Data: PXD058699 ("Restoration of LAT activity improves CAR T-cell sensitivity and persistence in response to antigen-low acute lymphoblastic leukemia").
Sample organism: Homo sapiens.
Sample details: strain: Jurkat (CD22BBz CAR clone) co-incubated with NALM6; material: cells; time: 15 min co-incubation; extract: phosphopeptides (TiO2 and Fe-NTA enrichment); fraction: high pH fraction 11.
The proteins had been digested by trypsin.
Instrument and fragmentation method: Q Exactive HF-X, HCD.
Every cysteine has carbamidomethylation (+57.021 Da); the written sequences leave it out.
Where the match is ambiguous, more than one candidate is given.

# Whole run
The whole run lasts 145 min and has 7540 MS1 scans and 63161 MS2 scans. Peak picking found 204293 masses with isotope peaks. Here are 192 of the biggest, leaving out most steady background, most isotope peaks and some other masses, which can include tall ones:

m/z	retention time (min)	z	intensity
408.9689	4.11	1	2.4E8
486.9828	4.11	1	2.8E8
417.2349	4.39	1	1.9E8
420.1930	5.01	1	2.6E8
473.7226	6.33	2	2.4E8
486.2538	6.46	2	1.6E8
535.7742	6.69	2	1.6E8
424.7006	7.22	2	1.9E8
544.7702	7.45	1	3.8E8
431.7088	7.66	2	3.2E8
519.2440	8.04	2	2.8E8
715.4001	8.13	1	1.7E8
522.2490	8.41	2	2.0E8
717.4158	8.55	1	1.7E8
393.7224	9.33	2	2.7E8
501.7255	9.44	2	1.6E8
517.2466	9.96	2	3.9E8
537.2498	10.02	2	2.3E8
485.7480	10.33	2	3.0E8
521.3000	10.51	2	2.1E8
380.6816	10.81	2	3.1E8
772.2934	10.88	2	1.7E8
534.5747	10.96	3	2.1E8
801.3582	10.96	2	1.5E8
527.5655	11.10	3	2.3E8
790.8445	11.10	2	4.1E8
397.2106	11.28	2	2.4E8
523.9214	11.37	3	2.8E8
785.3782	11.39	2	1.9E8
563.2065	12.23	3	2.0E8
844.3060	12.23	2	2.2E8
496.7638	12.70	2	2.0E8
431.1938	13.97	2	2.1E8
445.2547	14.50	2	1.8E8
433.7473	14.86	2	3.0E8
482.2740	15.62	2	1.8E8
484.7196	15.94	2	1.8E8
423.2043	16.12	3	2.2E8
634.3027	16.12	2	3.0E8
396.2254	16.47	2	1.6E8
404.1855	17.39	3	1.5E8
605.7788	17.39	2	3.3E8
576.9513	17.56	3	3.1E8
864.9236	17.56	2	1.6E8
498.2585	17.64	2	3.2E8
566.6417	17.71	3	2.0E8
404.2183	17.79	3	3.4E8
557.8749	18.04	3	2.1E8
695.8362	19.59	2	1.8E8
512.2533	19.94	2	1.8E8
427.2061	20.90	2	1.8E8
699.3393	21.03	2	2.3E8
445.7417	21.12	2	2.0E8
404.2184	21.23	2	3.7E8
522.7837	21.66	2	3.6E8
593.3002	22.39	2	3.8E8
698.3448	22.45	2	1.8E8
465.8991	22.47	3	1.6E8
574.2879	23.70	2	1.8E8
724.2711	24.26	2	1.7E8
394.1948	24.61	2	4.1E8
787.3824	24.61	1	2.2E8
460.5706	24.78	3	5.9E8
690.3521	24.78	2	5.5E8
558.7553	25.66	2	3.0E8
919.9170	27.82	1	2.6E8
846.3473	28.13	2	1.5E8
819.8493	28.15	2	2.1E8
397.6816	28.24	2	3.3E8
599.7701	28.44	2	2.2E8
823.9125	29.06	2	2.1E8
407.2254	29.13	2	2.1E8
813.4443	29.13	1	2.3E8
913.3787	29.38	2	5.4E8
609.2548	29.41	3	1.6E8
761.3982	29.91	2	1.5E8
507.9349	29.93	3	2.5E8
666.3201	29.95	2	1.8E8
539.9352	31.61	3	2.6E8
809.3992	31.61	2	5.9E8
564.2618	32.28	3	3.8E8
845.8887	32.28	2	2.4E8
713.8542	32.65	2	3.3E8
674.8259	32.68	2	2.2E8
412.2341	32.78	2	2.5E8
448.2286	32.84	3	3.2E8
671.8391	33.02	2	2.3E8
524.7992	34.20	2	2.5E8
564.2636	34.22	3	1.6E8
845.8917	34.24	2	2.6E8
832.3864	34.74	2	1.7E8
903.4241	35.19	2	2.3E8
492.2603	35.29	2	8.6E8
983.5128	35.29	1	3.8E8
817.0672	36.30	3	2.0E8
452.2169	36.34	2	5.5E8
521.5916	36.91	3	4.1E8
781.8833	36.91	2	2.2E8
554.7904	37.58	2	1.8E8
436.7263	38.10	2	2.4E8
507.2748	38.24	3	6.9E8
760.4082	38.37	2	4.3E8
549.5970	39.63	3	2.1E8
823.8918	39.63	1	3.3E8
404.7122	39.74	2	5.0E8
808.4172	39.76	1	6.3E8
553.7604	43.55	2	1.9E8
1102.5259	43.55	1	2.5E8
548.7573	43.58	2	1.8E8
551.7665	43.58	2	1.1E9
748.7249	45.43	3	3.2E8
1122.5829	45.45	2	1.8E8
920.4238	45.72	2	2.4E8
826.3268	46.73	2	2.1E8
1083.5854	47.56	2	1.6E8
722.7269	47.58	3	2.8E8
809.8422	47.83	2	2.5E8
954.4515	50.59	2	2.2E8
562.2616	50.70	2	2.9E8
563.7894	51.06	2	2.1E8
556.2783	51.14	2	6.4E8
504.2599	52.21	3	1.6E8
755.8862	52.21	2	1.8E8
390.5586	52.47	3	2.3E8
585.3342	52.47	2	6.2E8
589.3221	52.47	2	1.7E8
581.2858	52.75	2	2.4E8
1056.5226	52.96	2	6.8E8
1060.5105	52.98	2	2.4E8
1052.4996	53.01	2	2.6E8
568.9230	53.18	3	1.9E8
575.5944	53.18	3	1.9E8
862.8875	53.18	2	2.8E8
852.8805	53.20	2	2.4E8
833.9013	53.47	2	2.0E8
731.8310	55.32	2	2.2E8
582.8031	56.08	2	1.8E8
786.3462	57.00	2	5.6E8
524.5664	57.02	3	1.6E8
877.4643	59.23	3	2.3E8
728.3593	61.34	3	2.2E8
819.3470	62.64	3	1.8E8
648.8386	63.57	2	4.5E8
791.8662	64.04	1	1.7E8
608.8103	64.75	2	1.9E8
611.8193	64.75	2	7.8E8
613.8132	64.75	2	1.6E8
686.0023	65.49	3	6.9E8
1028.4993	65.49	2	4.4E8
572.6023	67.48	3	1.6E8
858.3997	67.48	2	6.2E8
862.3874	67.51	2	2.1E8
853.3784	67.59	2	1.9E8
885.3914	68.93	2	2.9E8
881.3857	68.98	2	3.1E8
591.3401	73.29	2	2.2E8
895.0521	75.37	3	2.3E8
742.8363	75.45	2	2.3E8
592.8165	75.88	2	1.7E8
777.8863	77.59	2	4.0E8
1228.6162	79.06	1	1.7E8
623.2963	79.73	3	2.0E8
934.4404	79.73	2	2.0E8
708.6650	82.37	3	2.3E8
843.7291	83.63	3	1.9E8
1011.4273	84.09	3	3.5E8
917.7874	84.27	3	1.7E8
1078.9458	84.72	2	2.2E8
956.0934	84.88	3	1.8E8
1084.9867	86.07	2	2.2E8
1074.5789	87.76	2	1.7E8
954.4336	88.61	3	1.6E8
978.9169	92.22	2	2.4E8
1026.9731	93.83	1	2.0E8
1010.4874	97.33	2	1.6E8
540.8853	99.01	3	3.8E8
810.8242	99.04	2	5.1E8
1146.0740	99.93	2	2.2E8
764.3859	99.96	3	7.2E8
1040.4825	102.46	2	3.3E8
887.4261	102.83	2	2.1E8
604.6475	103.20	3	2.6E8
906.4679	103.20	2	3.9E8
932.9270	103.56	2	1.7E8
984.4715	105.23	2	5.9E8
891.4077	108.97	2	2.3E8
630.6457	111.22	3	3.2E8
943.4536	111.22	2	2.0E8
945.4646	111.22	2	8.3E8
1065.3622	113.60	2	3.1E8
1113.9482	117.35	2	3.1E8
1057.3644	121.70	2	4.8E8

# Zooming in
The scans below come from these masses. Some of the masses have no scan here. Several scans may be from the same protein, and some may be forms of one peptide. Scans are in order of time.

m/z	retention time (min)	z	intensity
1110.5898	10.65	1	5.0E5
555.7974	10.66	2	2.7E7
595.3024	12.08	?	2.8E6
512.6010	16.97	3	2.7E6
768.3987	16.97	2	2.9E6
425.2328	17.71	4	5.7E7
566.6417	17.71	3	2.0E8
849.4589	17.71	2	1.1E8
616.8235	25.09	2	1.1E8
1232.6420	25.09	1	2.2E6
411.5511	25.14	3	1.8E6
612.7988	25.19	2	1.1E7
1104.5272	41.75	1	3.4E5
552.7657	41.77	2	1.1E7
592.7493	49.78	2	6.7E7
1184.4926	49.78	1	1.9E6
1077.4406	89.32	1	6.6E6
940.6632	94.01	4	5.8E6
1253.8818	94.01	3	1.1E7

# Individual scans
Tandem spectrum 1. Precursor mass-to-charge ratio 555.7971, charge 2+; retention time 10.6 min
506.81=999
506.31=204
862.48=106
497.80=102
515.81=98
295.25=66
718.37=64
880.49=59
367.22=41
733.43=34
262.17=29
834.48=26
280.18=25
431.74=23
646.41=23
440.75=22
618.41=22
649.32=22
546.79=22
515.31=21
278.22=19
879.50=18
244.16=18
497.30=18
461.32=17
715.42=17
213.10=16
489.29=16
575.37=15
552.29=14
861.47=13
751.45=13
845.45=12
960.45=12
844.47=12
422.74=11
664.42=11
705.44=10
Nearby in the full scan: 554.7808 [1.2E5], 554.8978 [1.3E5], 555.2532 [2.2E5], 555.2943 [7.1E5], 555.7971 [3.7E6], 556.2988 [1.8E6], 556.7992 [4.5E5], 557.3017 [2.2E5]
Shortlist: {"R(+6)K(+4)PS(ph)NASEK(+4)": 0.95}
Protein: SAM and SH3 domain-containing protein 3 (SASH3, O75995)
Peak assignments: prec-H3PO4++ (506.81) | b(8)-H3PO4+ (862.48) | b(2)+ (295.25) | y(7)-H3PO4+ (718.37) | y(3)+ (367.22) | b(7)-H3PO4+ (733.43) | y(2)-H2O+ (262.17) | y(2)+ (280.18) | b(8)-H3PO4++ (431.74) | b(6)-H3PO4+ (646.41) | prec-H2O++ (546.79) | b(2)-NH3+ (278.22) | b(4)-H3PO4+ (461.32) | b(5)-H3PO4+ (575.37) | y(5)+ (552.29) | b(8)+ (960.45)

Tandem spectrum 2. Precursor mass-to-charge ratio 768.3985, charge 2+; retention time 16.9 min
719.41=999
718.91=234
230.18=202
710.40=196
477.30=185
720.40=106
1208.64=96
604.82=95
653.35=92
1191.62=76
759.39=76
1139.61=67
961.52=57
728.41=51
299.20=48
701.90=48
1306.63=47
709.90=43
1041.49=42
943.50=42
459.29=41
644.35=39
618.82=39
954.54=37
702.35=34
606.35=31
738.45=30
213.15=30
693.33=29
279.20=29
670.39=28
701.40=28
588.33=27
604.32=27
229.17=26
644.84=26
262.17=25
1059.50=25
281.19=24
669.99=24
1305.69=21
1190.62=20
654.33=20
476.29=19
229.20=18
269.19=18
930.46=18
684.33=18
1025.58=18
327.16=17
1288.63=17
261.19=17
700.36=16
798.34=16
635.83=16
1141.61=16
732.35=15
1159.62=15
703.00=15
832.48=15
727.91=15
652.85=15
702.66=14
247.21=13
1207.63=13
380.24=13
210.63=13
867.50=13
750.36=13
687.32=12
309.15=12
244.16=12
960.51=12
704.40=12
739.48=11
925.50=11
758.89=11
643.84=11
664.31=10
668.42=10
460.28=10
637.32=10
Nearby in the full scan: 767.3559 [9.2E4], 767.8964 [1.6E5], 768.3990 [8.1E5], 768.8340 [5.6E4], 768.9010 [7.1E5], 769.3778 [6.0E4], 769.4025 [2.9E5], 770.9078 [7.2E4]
Shortlist: {"K(+4)PS(ph)NASEK(+4)EPTQK(+4)": 0.99}
Protein: SAM and SH3 domain-containing protein 3 (SASH3, O75995)
Peak assignments: prec-H3PO4++ (719.41) | b(2)+ (230.18) | y(4)+ (477.30) | y(11)-H3PO4+ (1208.64) | y(11)-H3PO4++ (604.82) | y(12)-H3PO4++ (653.35) | prec-H2O++ (759.39) | y(10)+ (1139.61) | b(9)-H3PO4+ (961.52) | b(3)-H3PO4+ (299.20) | y(11)+ (1306.63) | b(9)-H2O+ (1041.49) | y(4)-H2O+ (459.29) | b(12)-H3PO4++ (644.35) | y(8)+ (954.54) | y(12)++ (702.35) | y(5)+ (606.35) | y(6)+ (738.45) | b(2)-NH3+ (213.15) | b(12)++ (693.33) | y(2)+ (279.20) | y(5)-H2O+ (588.33) | y(2)-NH3+ (262.17) | b(9)+ (1059.50) | y(12)-H3PO4+ (1305.69) | b(8)+ (930.46) | b(12)-H2O++ (684.33) | y(9)+ (1025.58) | internal PTQ (327.16) | y(2)-H2O+ (261.19) | b(7)-H3PO4+ (700.36) | b(7)+ (798.34) | b(11)-H3PO4+ (1159.62) | b(8)-H3PO4+ (832.48) | y(3)+ (380.24) | y(7)+ (867.50) | internal PTQ-H2O (309.15) | y(4)-NH3+ (460.28)

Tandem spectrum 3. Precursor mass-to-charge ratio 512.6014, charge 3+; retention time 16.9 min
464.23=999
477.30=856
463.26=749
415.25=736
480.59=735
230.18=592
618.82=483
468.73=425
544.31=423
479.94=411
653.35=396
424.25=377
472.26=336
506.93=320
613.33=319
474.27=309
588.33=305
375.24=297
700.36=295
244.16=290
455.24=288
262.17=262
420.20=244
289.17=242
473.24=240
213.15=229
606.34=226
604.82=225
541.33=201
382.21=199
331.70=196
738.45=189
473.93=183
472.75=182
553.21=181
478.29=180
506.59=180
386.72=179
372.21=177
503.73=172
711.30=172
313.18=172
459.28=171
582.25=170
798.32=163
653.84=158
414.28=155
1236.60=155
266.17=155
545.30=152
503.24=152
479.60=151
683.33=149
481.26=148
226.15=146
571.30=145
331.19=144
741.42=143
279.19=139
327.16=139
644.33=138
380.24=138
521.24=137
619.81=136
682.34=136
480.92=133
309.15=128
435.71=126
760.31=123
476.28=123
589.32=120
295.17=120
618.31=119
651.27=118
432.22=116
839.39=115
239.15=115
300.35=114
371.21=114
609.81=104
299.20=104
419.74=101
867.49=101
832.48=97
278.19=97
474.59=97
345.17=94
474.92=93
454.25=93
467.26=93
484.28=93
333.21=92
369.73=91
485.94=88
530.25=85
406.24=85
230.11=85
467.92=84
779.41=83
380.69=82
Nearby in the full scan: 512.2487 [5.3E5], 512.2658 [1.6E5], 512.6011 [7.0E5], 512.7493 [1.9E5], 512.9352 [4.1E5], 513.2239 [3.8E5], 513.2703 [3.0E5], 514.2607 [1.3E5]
Same neutral mass as scan 2, in a different charge state and at about the same time. Shared peaks include that scan's b(2)+, b(7)+, y(2)+, y(3)+, y(4)+, y(5)+, y(6)+ and y(7)+.
Shortlist: {"K(+4)PS(ph)NASEK(+4)EPTQK(+4)": 0.98}
Protein: SAM and SH3 domain-containing protein 3 (SASH3, O75995)
Peak assignments: y(4)+ (477.30) | b(2)+ (230.18) | prec-H3PO4+++ (479.94) | y(12)-H3PO4++ (653.35) | prec-NH3+++ (506.93) | y(5)-H2O+ (588.33) | b(7)-H3PO4+ (700.36) | y(2)-NH3+ (262.17) | b(2)-NH3+ (213.15) | y(5)+ (606.34) | y(11)-H3PO4++ (604.82) | y(6)+ (738.45) | prec-H2O+++ (506.59) | y(4)-H2O+ (459.28) | b(5)+ (582.25) | b(7)+ (798.32) | b(9)-H3PO4++ (481.26) | b(6)-H3PO4+ (571.30) | y(2)+ (279.19) | internal PTQ (327.16) | b(12)-H3PO4++ (644.33) | y(3)+ (380.24) | b(9)-H2O++ (521.24) | internal PTQ-H2O (309.15) | y(5)-NH3+ (589.32) | b(6)-H2O+ (651.27) | y(4)++ (239.15) | b(3)-H3PO4+ (299.20) | y(7)+ (867.49) | b(8)-H3PO4+ (832.48) | b(5)-H3PO4+ (484.28) | y(6)++ (369.73) | b(9)++ (530.25)

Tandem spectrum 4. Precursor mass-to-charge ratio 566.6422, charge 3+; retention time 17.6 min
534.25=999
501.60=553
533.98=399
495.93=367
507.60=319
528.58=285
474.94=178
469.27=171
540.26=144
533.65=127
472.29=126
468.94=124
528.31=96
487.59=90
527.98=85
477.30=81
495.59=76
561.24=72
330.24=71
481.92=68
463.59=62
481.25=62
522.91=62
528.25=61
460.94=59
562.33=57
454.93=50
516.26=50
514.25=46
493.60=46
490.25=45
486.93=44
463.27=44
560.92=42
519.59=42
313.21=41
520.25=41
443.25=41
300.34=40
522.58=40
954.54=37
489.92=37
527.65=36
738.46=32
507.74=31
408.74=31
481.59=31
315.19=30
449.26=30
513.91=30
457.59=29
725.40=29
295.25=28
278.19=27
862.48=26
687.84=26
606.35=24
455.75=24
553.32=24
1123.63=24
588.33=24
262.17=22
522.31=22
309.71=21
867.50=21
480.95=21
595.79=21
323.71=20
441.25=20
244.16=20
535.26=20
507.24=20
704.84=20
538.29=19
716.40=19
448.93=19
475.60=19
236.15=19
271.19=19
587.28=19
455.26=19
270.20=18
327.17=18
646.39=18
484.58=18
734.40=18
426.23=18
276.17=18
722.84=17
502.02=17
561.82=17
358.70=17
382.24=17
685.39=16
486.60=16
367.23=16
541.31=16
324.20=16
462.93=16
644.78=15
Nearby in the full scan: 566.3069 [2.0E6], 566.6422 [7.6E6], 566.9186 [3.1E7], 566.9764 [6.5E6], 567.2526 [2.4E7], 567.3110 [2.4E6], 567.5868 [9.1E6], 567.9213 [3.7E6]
Relative to scan 1, this peptide measures about 587.33 Da heavier. Shared peaks include that scan's b(2)+. Moved by the same mass: that scan's y(2)+ to 867.50 (y(7)+ here), y(3)+ to 954.54 (y(8)+ here).
Shortlist: {"R(+6)K(+4)PS(ph)NASEK(+4)EPTQK(+4)": 0.85}
Protein: SAM and SH3 domain-containing protein 3 (SASH3, O75995)
Peak assignments: prec-H3PO4+++ (533.98) | y(4)+ (477.30) | b(10)-H3PO4++ (562.33) | y(8)+ (954.54) | y(6)+ (738.46) | b(13)-H3PO4++ (725.40) | b(2)+ (295.25) | b(8)-H3PO4+ (862.48) | y(5)+ (606.35) | b(10)-H3PO4+ (1123.63) | y(5)-H2O+ (588.33) | y(2)-NH3+ (262.17) | y(7)+ (867.50) | b(6)-H3PO4++ (323.71) | b(7)-H3PO4++ (367.23)

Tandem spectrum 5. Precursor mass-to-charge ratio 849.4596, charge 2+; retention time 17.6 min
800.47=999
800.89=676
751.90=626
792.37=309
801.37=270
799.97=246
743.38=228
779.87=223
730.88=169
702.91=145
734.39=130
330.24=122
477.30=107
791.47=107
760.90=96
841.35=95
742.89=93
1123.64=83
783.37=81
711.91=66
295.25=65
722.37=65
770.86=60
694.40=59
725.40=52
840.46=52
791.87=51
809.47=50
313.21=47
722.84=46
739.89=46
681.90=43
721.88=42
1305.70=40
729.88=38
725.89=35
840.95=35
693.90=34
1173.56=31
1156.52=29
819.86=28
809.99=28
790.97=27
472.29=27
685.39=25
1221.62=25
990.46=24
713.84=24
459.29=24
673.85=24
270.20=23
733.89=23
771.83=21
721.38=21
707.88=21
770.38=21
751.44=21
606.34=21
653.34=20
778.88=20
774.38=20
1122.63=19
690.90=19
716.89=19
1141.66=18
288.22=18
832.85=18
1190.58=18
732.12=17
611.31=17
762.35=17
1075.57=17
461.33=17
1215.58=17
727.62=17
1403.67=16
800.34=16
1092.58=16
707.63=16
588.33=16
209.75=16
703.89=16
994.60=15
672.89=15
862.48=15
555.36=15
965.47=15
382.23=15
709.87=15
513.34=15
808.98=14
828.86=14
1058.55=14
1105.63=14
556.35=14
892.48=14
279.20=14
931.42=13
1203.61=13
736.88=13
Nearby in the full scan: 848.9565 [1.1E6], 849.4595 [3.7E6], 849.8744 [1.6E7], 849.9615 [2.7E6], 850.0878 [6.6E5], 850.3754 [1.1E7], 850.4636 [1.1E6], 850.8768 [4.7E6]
Shortlist: {"R(+6)K(+4)PSNAS(ph)EK(+4)EPTQK(+4)": 0.50, "R(+6)K(+4)PS(ph)NASEK(+4)EPTQK(+4)": 0.40}
These differ only in where the modification sits.
Protein: SAM and SH3 domain-containing protein 3 (SASH3, O75995)
Peak assignments under the best match: prec-H3PO4++ (800.47) | y(4)+ (477.30) | b(10)-H3PO4+ (1123.64) | b(2)+ (295.25) | b(13)-H3PO4++ (725.40) | prec-H2O++ (840.46) | y(12)-H3PO4+ (1305.70) | prec-NH3++ (840.95) | b(10)+ (1221.62) | y(4)-H2O+ (459.29) | y(5)+ (606.34) | y(12)-H3PO4++ (653.34) | b(10)++ (611.31) | b(4)-H2O+ (461.33) | y(12)+ (1403.67) | b(9)+ (1092.58) | y(5)-H2O+ (588.33) | b(9)-H3PO4+ (994.60) | b(8)-H3PO4+ (862.48) | y(2)+ (279.20) | b(10)-H2O+ (1203.61)

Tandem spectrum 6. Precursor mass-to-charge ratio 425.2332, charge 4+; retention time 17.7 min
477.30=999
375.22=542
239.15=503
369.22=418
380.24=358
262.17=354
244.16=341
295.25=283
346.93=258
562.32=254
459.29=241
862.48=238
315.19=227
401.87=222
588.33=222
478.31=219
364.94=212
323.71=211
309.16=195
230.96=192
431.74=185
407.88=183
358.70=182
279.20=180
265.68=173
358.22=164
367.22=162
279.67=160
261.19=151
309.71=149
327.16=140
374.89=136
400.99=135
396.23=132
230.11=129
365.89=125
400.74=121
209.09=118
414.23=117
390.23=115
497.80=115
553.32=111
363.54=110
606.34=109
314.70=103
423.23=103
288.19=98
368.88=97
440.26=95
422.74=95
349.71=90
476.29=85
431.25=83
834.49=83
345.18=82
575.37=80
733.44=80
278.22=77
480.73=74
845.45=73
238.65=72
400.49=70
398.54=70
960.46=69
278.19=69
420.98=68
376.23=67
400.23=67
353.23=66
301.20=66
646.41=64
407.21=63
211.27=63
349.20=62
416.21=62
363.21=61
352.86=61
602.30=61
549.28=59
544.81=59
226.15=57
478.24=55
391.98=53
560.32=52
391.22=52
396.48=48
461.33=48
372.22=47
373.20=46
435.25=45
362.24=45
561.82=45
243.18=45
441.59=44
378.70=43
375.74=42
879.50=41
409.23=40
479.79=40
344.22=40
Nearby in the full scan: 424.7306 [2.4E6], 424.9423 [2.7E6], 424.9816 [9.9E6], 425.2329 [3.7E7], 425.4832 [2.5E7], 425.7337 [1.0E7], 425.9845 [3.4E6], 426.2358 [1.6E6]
Same neutral mass as scan 4, at another charge and at about the same time. Recurring here: scan 4's b(2)+, y(4)+ and y(5)+.
Shortlist: {"R(+6)K(+4)PS(ph)NASEK(+4)EPTQK(+4)": 0.98}
Protein: SAM and SH3 domain-containing protein 3 (SASH3, O75995)
Peak assignments: y(4)+ (477.30) | y(4)++ (239.15) | y(3)+ (380.24) | y(2)-NH3+ (262.17) | b(2)+ (295.25) | b(10)-H3PO4++ (562.32) | y(4)-H2O+ (459.29) | b(8)-H3PO4+ (862.48) | y(5)-H2O+ (588.33) | b(6)-H3PO4++ (323.71) | b(8)-H3PO4++ (431.74) | b(10)+++ (407.88) | y(2)+ (279.20) | b(7)-H3PO4++ (367.22) | y(2)-H2O+ (261.19) | prec-H3PO4++++ isotope (400.99) | internal TQ (230.11) | prec-H3PO4++++ (400.74) | b(9)-H3PO4++ (497.80) | y(5)+ (606.34) | b(5)-H3PO4++ (288.19) | b(5)-H3PO4+ (575.37) | b(7)-H3PO4+ (733.44) | b(2)-NH3+ (278.22) | b(8)++ (480.73) | b(8)+ (960.46) | prec-NH3++++ (420.98) | b(6)-H3PO4+ (646.41) | b(7)-H2O++ (407.21) | internal SEK(+4) (349.20) | b(7)++ (416.21) | y(3)-NH3+ (363.21) | b(10)-H2O++ (602.30) | b(4)-H3PO4+ (461.33) | y(3)-H2O+ (362.24)

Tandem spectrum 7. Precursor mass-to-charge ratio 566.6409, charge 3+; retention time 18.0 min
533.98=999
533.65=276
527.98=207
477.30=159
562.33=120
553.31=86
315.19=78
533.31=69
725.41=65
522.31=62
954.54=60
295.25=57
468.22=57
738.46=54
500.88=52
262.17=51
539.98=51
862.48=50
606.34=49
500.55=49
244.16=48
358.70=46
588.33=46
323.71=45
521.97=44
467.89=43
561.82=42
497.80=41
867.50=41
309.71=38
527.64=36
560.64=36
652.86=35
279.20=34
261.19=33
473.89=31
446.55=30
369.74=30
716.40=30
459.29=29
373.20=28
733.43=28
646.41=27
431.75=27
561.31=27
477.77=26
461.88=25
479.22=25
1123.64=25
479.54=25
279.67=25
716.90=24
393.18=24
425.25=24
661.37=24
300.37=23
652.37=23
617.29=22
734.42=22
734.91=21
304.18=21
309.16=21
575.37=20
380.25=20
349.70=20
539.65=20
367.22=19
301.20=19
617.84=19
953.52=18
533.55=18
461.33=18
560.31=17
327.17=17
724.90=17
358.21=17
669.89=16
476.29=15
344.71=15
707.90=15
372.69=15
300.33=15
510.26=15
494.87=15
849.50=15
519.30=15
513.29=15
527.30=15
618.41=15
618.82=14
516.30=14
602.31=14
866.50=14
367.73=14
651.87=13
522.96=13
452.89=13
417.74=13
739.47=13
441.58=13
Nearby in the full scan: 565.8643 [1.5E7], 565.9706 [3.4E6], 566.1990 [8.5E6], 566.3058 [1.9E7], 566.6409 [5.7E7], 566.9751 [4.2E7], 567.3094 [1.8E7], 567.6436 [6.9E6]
Same neutral mass as scan 6, at another charge and at about the same time. The peaks in common include that scan's b(2)+, y(2)+, y(3)+, y(4)+ and y(5)+.
Shortlist: {"R(+6)K(+4)PS(ph)NASEK(+4)EPTQK(+4)": 0.99}
Protein: SAM and SH3 domain-containing protein 3 (SASH3, O75995)
Peak assignments: prec-H3PO4+++ (533.98) | y(4)+ (477.30) | b(10)-H3PO4++ (562.33) | b(13)-H3PO4++ (725.41) | y(8)+ (954.54) | b(2)+ (295.25) | y(6)+ (738.46) | y(2)-NH3+ (262.17) | b(8)-H3PO4+ (862.48) | y(5)+ (606.34) | y(5)-H2O+ (588.33) | b(6)-H3PO4++ (323.71) | b(9)-H3PO4++ (497.80) | y(7)+ (867.50) | prec-H2O+++ (560.64) | y(2)+ (279.20) | y(2)-H2O+ (261.19) | y(6)++ (369.74) | y(4)-H2O+ (459.29) | b(7)-H3PO4+ (733.43) | b(6)-H3PO4+ (646.41) | b(8)-H3PO4++ (431.75) | y(10)-H2O++ (561.31) | y(8)++ (477.77) | b(10)-H3PO4+ (1123.64) | y(7)-H2O++ (425.25) | b(12)-H3PO4++ (661.37) | internal PTQ-H2O (309.16) | b(5)-H3PO4+ (575.37) | y(3)+ (380.25) | b(7)-H3PO4++ (367.22) | b(4)-H3PO4+ (461.33) | internal PTQ (327.17) | b(6)++ (372.69) | y(7)-H2O+ (849.50) | y(9)++ (513.29) | b(10)-H2O++ (602.31)

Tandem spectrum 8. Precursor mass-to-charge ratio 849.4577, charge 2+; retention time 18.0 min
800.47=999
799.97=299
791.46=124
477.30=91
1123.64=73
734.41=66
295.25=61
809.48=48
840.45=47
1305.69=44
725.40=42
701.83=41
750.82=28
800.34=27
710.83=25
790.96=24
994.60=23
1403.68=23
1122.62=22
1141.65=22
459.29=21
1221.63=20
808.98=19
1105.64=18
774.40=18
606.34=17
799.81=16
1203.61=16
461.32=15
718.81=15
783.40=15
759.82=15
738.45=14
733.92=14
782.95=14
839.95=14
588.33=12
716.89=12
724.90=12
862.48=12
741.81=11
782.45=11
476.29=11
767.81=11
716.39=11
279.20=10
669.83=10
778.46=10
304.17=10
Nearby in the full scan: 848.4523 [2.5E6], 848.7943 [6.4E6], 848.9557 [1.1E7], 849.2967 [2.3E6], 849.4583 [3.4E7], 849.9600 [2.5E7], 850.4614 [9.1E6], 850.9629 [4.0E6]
Shortlist: {"R(+6)K(+4)PSNAS(ph)EK(+4)EPTQK(+4)": 0.45, "R(+6)K(+4)PS(ph)NASEK(+4)EPTQK(+4)": 0.40}
These differ only in where the modification sits.
Protein: SAM and SH3 domain-containing protein 3 (SASH3, O75995)
Peak assignments under the best match: prec-H3PO4++ (800.47) | y(4)+ (477.30) | b(10)-H3PO4+ (1123.64) | b(2)+ (295.25) | prec-H2O++ (840.45) | y(12)-H3PO4+ (1305.69) | b(13)-H3PO4++ (725.40) | b(9)-H3PO4+ (994.60) | y(12)+ (1403.68) | y(4)-H2O+ (459.29) | b(10)+ (1221.63) | b(13)++ (774.40) | y(5)+ (606.34) | b(10)-H2O+ (1203.61) | b(4)-H2O+ (461.32) | y(6)+ (738.45) | y(5)-H2O+ (588.33) | b(8)-H3PO4+ (862.48) | y(2)+ (279.20)

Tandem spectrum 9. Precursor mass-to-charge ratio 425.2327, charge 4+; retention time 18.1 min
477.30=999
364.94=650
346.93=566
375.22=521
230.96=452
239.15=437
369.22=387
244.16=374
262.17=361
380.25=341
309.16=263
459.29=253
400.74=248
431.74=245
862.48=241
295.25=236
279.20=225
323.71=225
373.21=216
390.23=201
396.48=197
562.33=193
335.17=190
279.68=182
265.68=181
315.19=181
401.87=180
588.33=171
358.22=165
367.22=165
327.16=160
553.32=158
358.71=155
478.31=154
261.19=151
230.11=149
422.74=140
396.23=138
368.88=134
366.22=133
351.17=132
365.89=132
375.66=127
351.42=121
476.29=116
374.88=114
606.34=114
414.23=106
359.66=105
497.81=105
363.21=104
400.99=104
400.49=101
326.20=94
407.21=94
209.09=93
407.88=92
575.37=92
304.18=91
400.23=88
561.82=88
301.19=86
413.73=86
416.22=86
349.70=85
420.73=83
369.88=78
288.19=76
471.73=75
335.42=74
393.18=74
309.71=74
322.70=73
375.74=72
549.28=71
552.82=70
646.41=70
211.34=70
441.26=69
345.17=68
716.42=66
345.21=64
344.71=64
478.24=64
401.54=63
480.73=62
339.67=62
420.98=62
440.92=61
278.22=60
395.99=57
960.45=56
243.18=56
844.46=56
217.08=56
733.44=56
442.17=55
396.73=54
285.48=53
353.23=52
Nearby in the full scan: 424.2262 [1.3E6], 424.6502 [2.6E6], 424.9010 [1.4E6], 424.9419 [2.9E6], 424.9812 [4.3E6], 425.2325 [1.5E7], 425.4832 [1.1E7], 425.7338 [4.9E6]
Same neutral mass as scan 7, in a different charge state and at about the same time. Shared peaks include scan 7's b(2)+, y(2)+, y(3)+, y(4)+ and y(5)+.
Shortlist: {"R(+6)K(+4)PS(ph)NASEK(+4)EPTQK(+4)": 0.98}
Protein: SAM and SH3 domain-containing protein 3 (SASH3, O75995)
Peak assignments: y(4)+ (477.30) | y(4)++ (239.15) | y(2)-NH3+ (262.17) | y(3)+ (380.25) | y(4)-H2O+ (459.29) | prec-H3PO4++++ (400.74) | b(8)-H3PO4++ (431.74) | b(8)-H3PO4+ (862.48) | b(2)+ (295.25) | y(2)+ (279.20) | b(6)-H3PO4++ (323.71) | b(10)-H3PO4++ (562.33) | y(5)-H2O+ (588.33) | b(7)-H3PO4++ (367.22) | y(2)-H2O+ (261.19) | y(5)+ (606.34) | b(9)-H3PO4++ (497.81) | prec-H3PO4++++ isotope (400.99) | b(7)-H2O++ (407.21) | b(10)+++ (407.88) | b(5)-H3PO4+ (575.37) | b(7)++ (416.22) | prec-H2O++++ (420.73) | b(5)-H3PO4++ (288.19) | b(8)-H2O++ (471.73) | b(8)++ (480.73) | prec-NH3++++ (420.98) | b(2)-NH3+ (278.22) | b(7)-H3PO4+ (733.44)

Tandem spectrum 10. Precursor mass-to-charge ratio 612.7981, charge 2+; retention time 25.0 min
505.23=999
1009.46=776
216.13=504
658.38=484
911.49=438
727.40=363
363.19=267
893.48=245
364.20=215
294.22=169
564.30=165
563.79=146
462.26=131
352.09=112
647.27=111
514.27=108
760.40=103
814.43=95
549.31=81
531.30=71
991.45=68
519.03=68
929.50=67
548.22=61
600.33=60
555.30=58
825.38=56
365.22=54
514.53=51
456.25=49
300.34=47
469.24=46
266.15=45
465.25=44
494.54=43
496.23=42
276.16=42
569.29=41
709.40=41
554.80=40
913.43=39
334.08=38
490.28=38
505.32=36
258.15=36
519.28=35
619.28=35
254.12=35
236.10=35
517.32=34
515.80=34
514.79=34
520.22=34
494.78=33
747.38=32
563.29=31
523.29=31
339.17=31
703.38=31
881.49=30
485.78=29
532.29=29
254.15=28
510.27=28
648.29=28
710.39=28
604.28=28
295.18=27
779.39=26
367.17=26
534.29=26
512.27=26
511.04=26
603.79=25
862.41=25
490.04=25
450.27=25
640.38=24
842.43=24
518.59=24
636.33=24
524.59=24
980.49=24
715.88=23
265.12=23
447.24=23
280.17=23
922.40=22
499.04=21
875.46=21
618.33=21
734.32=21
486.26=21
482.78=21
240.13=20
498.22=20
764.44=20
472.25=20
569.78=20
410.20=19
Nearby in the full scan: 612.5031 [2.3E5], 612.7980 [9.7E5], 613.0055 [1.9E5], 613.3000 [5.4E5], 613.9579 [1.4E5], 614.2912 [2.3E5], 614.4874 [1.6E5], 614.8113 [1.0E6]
Shortlist: {"SKPSS(ph)PVVSEK": 0.99}
Protein: SAM and SH3 domain-containing protein 3 (SASH3, O75995)
Peak assignments: y(9)++ (505.23) | y(9)+ (1009.46) | b(2)+ (216.13) | y(6)+ (658.38) | y(9)-H3PO4+ (911.49) | y(7)-H3PO4+ (727.40) | y(3)+ (363.19) | y(7)-H3PO4++ (364.20) | y(4)+ (462.26) | internal PSS(ph) (352.09) | y(8)-H3PO4+ (814.43) | y(9)-H2O+ (991.45) | y(7)+ (825.38) | y(9)-H3PO4++ (456.25) | b(5)-H3PO4+ (469.24) | y(9)-H2O++ (496.23) | y(2)+ (276.16) | y(10)++ (569.29) | y(2)-H2O+ (258.15) | b(3)-H2O+ (295.18) | prec-H2O++ (603.79) | b(8)+ (862.41) | b(8)-H3PO4+ (764.44)

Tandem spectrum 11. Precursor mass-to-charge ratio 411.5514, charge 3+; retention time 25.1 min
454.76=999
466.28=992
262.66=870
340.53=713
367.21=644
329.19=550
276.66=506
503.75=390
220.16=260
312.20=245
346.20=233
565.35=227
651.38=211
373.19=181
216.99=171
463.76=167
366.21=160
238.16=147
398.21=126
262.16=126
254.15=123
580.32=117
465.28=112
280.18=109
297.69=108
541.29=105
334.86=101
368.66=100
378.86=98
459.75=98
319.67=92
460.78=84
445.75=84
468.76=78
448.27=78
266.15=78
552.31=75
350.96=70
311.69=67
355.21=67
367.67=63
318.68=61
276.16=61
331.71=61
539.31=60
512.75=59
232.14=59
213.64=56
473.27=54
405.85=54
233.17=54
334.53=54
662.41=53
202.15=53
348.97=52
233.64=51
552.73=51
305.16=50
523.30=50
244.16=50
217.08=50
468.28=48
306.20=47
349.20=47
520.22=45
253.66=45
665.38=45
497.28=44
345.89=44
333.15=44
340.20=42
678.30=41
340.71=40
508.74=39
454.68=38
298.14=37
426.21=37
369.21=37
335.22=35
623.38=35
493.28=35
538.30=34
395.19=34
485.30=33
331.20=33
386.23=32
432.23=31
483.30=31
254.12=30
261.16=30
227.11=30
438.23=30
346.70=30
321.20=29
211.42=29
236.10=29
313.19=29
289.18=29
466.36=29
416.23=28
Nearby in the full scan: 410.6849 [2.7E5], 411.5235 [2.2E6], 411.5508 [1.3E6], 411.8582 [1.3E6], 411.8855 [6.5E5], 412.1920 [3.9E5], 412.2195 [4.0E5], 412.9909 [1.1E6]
Shortlist: {"SK(+4)PSS(ph)PVVSEK(+4)": 0.90, "SK(+4)PS(ph)SPVVSEK(+4)": 0.05}
These differ only in where the modification sits.
Protein: SAM and SH3 domain-containing protein 3 (SASH3, O75995)
Peak assignments under the best match: y(4)+ (466.28) | y(3)+ (367.21) | b(2)+ (220.16) | y(5)+ (565.35) | y(7)-H3PO4++ (366.21) | y(2)+ (280.18) | y(4)-H2O+ (448.27) | y(6)++ (331.71) | b(5)-H3PO4+ (473.27) | y(6)+ (662.41) | b(2)-H2O+ (202.15) | y(4)++ (233.64) | y(3)-H2O+ (349.20) | b(4)-H2O+ (386.23)

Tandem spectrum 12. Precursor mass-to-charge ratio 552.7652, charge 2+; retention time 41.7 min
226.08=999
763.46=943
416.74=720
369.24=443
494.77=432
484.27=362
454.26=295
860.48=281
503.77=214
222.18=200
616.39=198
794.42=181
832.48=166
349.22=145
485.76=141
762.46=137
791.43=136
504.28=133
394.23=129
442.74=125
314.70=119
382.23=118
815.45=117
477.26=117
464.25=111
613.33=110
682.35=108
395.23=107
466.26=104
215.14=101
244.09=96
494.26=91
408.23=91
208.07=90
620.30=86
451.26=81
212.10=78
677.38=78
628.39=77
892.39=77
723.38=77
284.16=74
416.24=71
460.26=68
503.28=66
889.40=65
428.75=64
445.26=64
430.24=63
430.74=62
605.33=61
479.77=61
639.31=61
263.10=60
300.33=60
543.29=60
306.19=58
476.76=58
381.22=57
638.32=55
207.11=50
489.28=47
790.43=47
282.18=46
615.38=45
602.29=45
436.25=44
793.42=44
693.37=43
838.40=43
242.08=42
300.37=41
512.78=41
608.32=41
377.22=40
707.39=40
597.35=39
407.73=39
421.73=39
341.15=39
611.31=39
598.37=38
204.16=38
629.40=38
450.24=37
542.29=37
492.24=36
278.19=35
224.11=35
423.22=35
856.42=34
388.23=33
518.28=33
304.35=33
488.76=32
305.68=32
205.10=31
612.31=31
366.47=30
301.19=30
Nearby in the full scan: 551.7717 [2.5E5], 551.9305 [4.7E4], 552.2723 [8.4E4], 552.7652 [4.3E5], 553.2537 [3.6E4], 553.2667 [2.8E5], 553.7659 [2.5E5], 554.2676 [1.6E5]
Shortlist: {"SSS(ph)FK(+4)DFAK(+4)": 0.95}
Protein: SAM and SH3 domain-containing protein 3 (SASH3, O75995)
Peak assignments: y(6)+ (763.46) | y(7)-H3PO4++ (416.74) | y(3)+ (369.24) | y(4)+ (484.27) | prec-H3PO4++ (503.77) | y(2)+ (222.18) | y(5)+ (616.39) | y(7)-H3PO4+ (832.48) | y(6)++ (382.23) | internal FK(+4)D (395.23) | y(4)-H2O+ (466.26) | b(3)-H3PO4+ (244.09) | y(8)-H3PO4++ (460.26) | b(6)-H3PO4+ (638.32) | y(2)-H2O+ (204.16) | internal FK(+4)DF (542.29) | b(8)-H3PO4+ (856.42)

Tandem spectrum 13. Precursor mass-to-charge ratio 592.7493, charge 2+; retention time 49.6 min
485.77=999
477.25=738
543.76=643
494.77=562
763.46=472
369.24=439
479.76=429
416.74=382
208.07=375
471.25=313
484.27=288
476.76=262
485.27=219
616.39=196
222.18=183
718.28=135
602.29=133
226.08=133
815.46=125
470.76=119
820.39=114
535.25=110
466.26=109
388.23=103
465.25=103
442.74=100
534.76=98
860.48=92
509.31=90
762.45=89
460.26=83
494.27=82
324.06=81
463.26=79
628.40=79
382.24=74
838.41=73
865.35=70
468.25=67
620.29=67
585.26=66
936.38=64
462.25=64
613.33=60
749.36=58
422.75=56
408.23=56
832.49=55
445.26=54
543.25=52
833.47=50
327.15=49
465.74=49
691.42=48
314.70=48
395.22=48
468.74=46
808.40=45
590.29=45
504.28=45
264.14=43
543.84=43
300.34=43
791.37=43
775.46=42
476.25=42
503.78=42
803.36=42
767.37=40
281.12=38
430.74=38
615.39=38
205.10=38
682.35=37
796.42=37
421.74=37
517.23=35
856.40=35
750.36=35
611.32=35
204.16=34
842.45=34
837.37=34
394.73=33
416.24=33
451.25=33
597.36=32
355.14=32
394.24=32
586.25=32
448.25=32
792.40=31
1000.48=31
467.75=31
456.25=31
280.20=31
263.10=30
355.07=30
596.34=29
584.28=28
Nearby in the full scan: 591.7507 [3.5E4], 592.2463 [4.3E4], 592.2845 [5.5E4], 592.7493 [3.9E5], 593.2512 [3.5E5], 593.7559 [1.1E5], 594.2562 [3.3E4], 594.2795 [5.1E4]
Against scan 12, this peptide measures about 79.97 Da heavier. The peaks in common include that scan's y(2)+, y(3)+, y(4)+, y(5)+, y(6)+ and y(6)++.
Shortlist: {"S(ph)SS(ph)FK(+4)DFAK(+4)": 0.90, "SS(ph)S(ph)FK(+4)DFAK(+4)": 0.05}
These differ only in where the modification sits.
Protein: SAM and SH3 domain-containing protein 3 (SASH3, O75995)
Peak assignments under the best match: prec-H3PO4++ (543.76) | y(6)+ (763.46) | y(3)+ (369.24) | y(7)-H3PO4++ (416.74) | y(4)+ (484.27) | y(5)+ (616.39) | y(2)+ (222.18) | b(6)-H3PO4+ (718.28) | y(4)-H2O+ (466.26) | y(8)-H3PO4++ (460.26) | b(3)-H3PO4+ (324.06) | y(6)++ (382.24) | b(7)-H3PO4+ (865.35) | b(8)-H3PO4+ (936.38) | y(7)-H3PO4+ (832.49) | internal FK(+4)D (395.22) | y(2)-H2O+ (204.16)

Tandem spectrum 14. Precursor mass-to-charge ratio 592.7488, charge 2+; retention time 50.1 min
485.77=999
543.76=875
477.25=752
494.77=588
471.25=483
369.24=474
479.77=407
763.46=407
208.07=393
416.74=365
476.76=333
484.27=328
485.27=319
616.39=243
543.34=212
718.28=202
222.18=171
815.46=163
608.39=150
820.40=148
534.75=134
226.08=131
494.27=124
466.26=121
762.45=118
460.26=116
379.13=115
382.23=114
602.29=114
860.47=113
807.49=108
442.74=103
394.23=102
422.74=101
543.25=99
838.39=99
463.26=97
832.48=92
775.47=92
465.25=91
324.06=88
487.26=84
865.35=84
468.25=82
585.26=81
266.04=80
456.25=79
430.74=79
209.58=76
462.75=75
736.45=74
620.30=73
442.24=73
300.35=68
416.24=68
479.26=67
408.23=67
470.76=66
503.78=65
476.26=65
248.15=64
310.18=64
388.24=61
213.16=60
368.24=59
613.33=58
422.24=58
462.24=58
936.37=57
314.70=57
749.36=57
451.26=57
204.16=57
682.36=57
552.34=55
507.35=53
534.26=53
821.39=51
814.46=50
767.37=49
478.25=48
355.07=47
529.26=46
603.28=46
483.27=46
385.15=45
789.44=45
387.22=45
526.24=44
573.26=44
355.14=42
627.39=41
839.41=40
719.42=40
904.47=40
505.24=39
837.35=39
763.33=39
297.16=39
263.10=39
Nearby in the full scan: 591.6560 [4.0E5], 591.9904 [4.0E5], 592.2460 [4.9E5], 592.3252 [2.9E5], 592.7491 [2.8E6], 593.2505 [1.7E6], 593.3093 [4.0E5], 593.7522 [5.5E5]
Same precursor as scan 13 and at about the same time. Recurring here: that scan's y(2)+, y(3)+, y(4)+, y(5)+, y(6)+ and y(6)++.
Shortlist: {"S(ph)SS(ph)FK(+4)DFAK(+4)": 0.90, "S(ph)S(ph)SFK(+4)DFAK(+4)": 0.05}
These differ only in where the modification sits.
Protein: SAM and SH3 domain-containing protein 3 (SASH3, O75995)
Peak assignments under the best match: prec-H3PO4++ (543.76) | y(3)+ (369.24) | y(6)+ (763.46) | y(7)-H3PO4++ (416.74) | y(4)+ (484.27) | y(5)+ (616.39) | b(6)-H3PO4+ (718.28) | y(2)+ (222.18) | y(4)-H2O+ (466.26) | y(8)-H3PO4++ (460.26) | y(6)++ (382.23) | y(7)-H3PO4+ (832.48) | b(3)-H3PO4+ (324.06) | b(7)-H3PO4+ (865.35) | b(8)-H3PO4+ (936.37) | y(2)-H2O+ (204.16)

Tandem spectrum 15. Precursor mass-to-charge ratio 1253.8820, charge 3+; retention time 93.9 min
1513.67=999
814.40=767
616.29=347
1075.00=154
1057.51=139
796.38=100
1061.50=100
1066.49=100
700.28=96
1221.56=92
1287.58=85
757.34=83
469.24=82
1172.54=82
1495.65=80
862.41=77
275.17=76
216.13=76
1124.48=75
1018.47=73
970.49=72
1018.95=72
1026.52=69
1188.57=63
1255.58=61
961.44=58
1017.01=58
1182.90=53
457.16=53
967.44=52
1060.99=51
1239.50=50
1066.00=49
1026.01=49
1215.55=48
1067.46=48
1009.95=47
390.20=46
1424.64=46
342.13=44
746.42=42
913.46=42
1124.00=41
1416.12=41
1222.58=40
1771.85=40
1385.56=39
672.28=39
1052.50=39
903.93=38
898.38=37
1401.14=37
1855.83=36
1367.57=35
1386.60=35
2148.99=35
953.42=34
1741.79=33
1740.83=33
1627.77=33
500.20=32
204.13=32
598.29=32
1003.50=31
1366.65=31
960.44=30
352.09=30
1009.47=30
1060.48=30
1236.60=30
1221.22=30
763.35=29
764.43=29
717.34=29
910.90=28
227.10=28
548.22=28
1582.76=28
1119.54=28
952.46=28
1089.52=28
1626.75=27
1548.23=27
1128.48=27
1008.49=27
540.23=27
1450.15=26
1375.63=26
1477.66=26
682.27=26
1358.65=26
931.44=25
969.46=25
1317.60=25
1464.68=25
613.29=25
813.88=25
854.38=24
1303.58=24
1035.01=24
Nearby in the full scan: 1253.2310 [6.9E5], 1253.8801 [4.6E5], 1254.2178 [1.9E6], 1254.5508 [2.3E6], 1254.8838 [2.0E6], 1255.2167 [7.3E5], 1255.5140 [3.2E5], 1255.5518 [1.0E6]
Shortlist: {"SKPSS(ph)PVVS(ph)EKEFNLDDNIPEDDSGVPTPEDAGK": 0.75, "SKPS(ph)SPVVS(ph)EKEFNLDDNIPEDDSGVPTPEDAGK": 0.25}
These differ only in where the modification sits.
Protein: SAM and SH3 domain-containing protein 3 (SASH3, O75995)
Peak assignments under the best match: y(15)+ (1513.67) | y(8)+ (814.40) | y(6)+ (616.29) | b(19)-H3PO4++ (1075.00) | y(11)+ (1057.51) | y(8)-H2O+ (796.38) | prec-H3PO4+++ isotope (1221.56) | y(13)+ (1287.58) | y(15)++ (757.34) | b(5)-H3PO4+ (469.24) | y(12)+ (1172.54) | y(15)-H2O+ (1495.65) | b(8)+ (862.41) | y(3)+ (275.17) | b(2)+ (216.13) | b(18)-H3PO4++ (1018.47) | y(10)+ (970.49) | b(11)-H3PO4+ (1188.57) | b(17)-H3PO4++ (961.44) | internal PEDD (457.16) | y(4)+ (390.20) | b(26)-H3PO4++ (1424.64) | internal PED (342.13) | y(9)+ (913.46) | b(19)++ (1124.00) | b(16)-H3PO4++ (903.93) | y(18)+ (1855.83) | b(19)-H3PO4+ (2148.99) | y(16)+ isotope (1627.77) | y(2)+ (204.13) | y(6)-H2O+ (598.29) | internal PSS(ph) (352.09) | b(10)-H3PO4+ (1060.48) | prec-H3PO4+++ (1221.22) | b(7)+ (763.35) | b(8)-H3PO4+ (764.43) | y(7)+ (717.34) | internal PE (227.10) | internal PSS(ph)PV (548.22) | y(16)+ (1626.75) | y(29)-H3PO4++ (1548.23) | internal PTPED (540.23) | y(27)-H3PO4++ (1450.15) | b(9)-H3PO4+ (931.44) | b(12)-H3PO4+ (1317.60) | b(13)-H3PO4+ (1464.68) | y(16)++ (813.88)

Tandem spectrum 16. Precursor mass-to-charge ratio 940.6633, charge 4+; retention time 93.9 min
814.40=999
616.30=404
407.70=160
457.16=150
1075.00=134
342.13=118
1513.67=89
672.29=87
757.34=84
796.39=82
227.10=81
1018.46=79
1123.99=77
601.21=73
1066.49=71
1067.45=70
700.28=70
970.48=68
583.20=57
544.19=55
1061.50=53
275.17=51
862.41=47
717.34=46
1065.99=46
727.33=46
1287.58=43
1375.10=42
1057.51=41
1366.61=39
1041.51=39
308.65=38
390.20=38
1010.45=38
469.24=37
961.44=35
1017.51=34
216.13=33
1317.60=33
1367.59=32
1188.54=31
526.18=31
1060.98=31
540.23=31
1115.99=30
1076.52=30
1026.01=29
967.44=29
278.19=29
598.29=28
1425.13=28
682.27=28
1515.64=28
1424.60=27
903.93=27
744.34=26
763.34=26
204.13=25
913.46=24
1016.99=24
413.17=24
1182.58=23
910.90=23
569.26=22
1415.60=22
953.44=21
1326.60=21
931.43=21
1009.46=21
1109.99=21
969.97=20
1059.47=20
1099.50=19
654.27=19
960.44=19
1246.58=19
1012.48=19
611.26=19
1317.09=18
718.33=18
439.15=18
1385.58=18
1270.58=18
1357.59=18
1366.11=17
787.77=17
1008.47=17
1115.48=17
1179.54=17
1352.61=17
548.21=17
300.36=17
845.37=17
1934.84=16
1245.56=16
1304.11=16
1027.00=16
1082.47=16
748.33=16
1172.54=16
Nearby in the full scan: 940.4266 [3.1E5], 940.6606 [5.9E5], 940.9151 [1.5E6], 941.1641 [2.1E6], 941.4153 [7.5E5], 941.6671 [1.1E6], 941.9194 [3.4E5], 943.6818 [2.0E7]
Shortlist: {"SKPSS(ph)PVVS(ph)EKEFNLDDNIPEDDSGVPTPEDAGK": 0.70, "SKPS(ph)SPVVS(ph)EKEFNLDDNIPEDDSGVPTPEDAGK": 0.25}
These differ only in where the modification sits.
Protein: SAM and SH3 domain-containing protein 3 (SASH3, O75995)
Peak assignments under the best match: y(8)+ (814.40) | y(6)+ (616.30) | y(8)++ (407.70) | internal PEDD (457.16) | b(19)-H3PO4++ (1075.00) | internal PED (342.13) | y(15)+ (1513.67) | y(15)++ (757.34) | y(8)-H2O+ (796.39) | internal PE (227.10) | b(18)-H3PO4++ (1018.46) | b(19)++ (1123.99) | internal PEDDSG (601.21) | b(18)++ (1067.45) | y(10)+ (970.48) | internal PEDDS (544.19) | y(3)+ (275.17) | b(8)+ (862.41) | y(7)+ (717.34) | y(13)+ (1287.58) | b(25)-H3PO4++ (1375.10) | y(11)+ (1057.51) | y(25)++ isotope (1366.61) | y(6)++ (308.65) | y(4)+ (390.20) | b(5)-H3PO4+ (469.24) | b(17)-H3PO4++ (961.44) | b(2)+ (216.13) | b(12)-H3PO4+ (1317.60) | internal PTPED (540.23) | b(19)-NH3++ isotope (1115.99) | y(6)-H2O+ (598.29) | b(16)-H3PO4++ (903.93) | b(7)+ (763.34) | y(2)+ (204.13) | y(9)+ (913.46) | internal PEDA (413.17) | b(12)+ (1415.60) | b(9)-H3PO4+ (931.43) | y(21)++ (1099.50) | internal PTPEDA (611.26) | y(25)-NH3++ (1357.59) | y(25)++ (1366.11) | b(19)-NH3++ (1115.48) | internal PSS(ph)PV (548.21) | b(22)-H3PO4++ (1245.56) | y(15)-H2O++ (748.33) | y(12)+ (1172.54)

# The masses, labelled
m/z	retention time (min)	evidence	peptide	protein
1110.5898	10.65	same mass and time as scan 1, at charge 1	R(+6)K(+4)PS(ph)NASEK(+4)	SASH3
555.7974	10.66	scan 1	R(+6)K(+4)PS(ph)NASEK(+4)	SASH3
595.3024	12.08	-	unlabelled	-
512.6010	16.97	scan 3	K(+4)PS(ph)NASEK(+4)EPTQK(+4)	SASH3
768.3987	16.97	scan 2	K(+4)PS(ph)NASEK(+4)EPTQK(+4)	SASH3
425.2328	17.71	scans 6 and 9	R(+6)K(+4)PS(ph)NASEK(+4)EPTQK(+4)	SASH3
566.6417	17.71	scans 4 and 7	R(+6)K(+4)PS(ph)NASEK(+4)EPTQK(+4)	SASH3
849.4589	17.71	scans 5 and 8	R(+6)K(+4)PSNAS(ph)EK(+4)EPTQK(+4) (site uncertain)	SASH3
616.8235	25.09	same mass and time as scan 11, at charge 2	SK(+4)PSS(ph)PVVSEK(+4) (site uncertain)	SASH3
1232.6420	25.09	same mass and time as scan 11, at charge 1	SK(+4)PSS(ph)PVVSEK(+4) (site uncertain)	SASH3
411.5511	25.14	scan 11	SK(+4)PSS(ph)PVVSEK(+4) (site uncertain)	SASH3
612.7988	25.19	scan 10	SKPSS(ph)PVVSEK	SASH3
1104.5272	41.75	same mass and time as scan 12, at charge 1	SSS(ph)FK(+4)DFAK(+4)	SASH3
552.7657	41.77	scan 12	SSS(ph)FK(+4)DFAK(+4)	SASH3
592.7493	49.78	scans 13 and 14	S(ph)SS(ph)FK(+4)DFAK(+4) (site uncertain)	SASH3
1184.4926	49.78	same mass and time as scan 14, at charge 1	S(ph)SS(ph)FK(+4)DFAK(+4) (site uncertain)	SASH3
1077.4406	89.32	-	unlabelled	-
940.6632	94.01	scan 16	SKPSS(ph)PVVS(ph)EKEFNLDDNIPEDDSGVPTPEDAGK (site uncertain)	SASH3
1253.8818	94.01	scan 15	SKPSS(ph)PVVS(ph)EKEFNLDDNIPEDDSGVPTPEDAGK (site uncertain)	SASH3

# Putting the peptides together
- Scans 1, 2, 3, 4, 5, 6, 7, 8, 9, 10, 11, 12, 13, 14, 15 and 16: 6 peptides of SAM and SH3 domain-containing protein 3 (SASH3, O75995). These scans cover residues 4-17 and 25-67 of its 380 residues.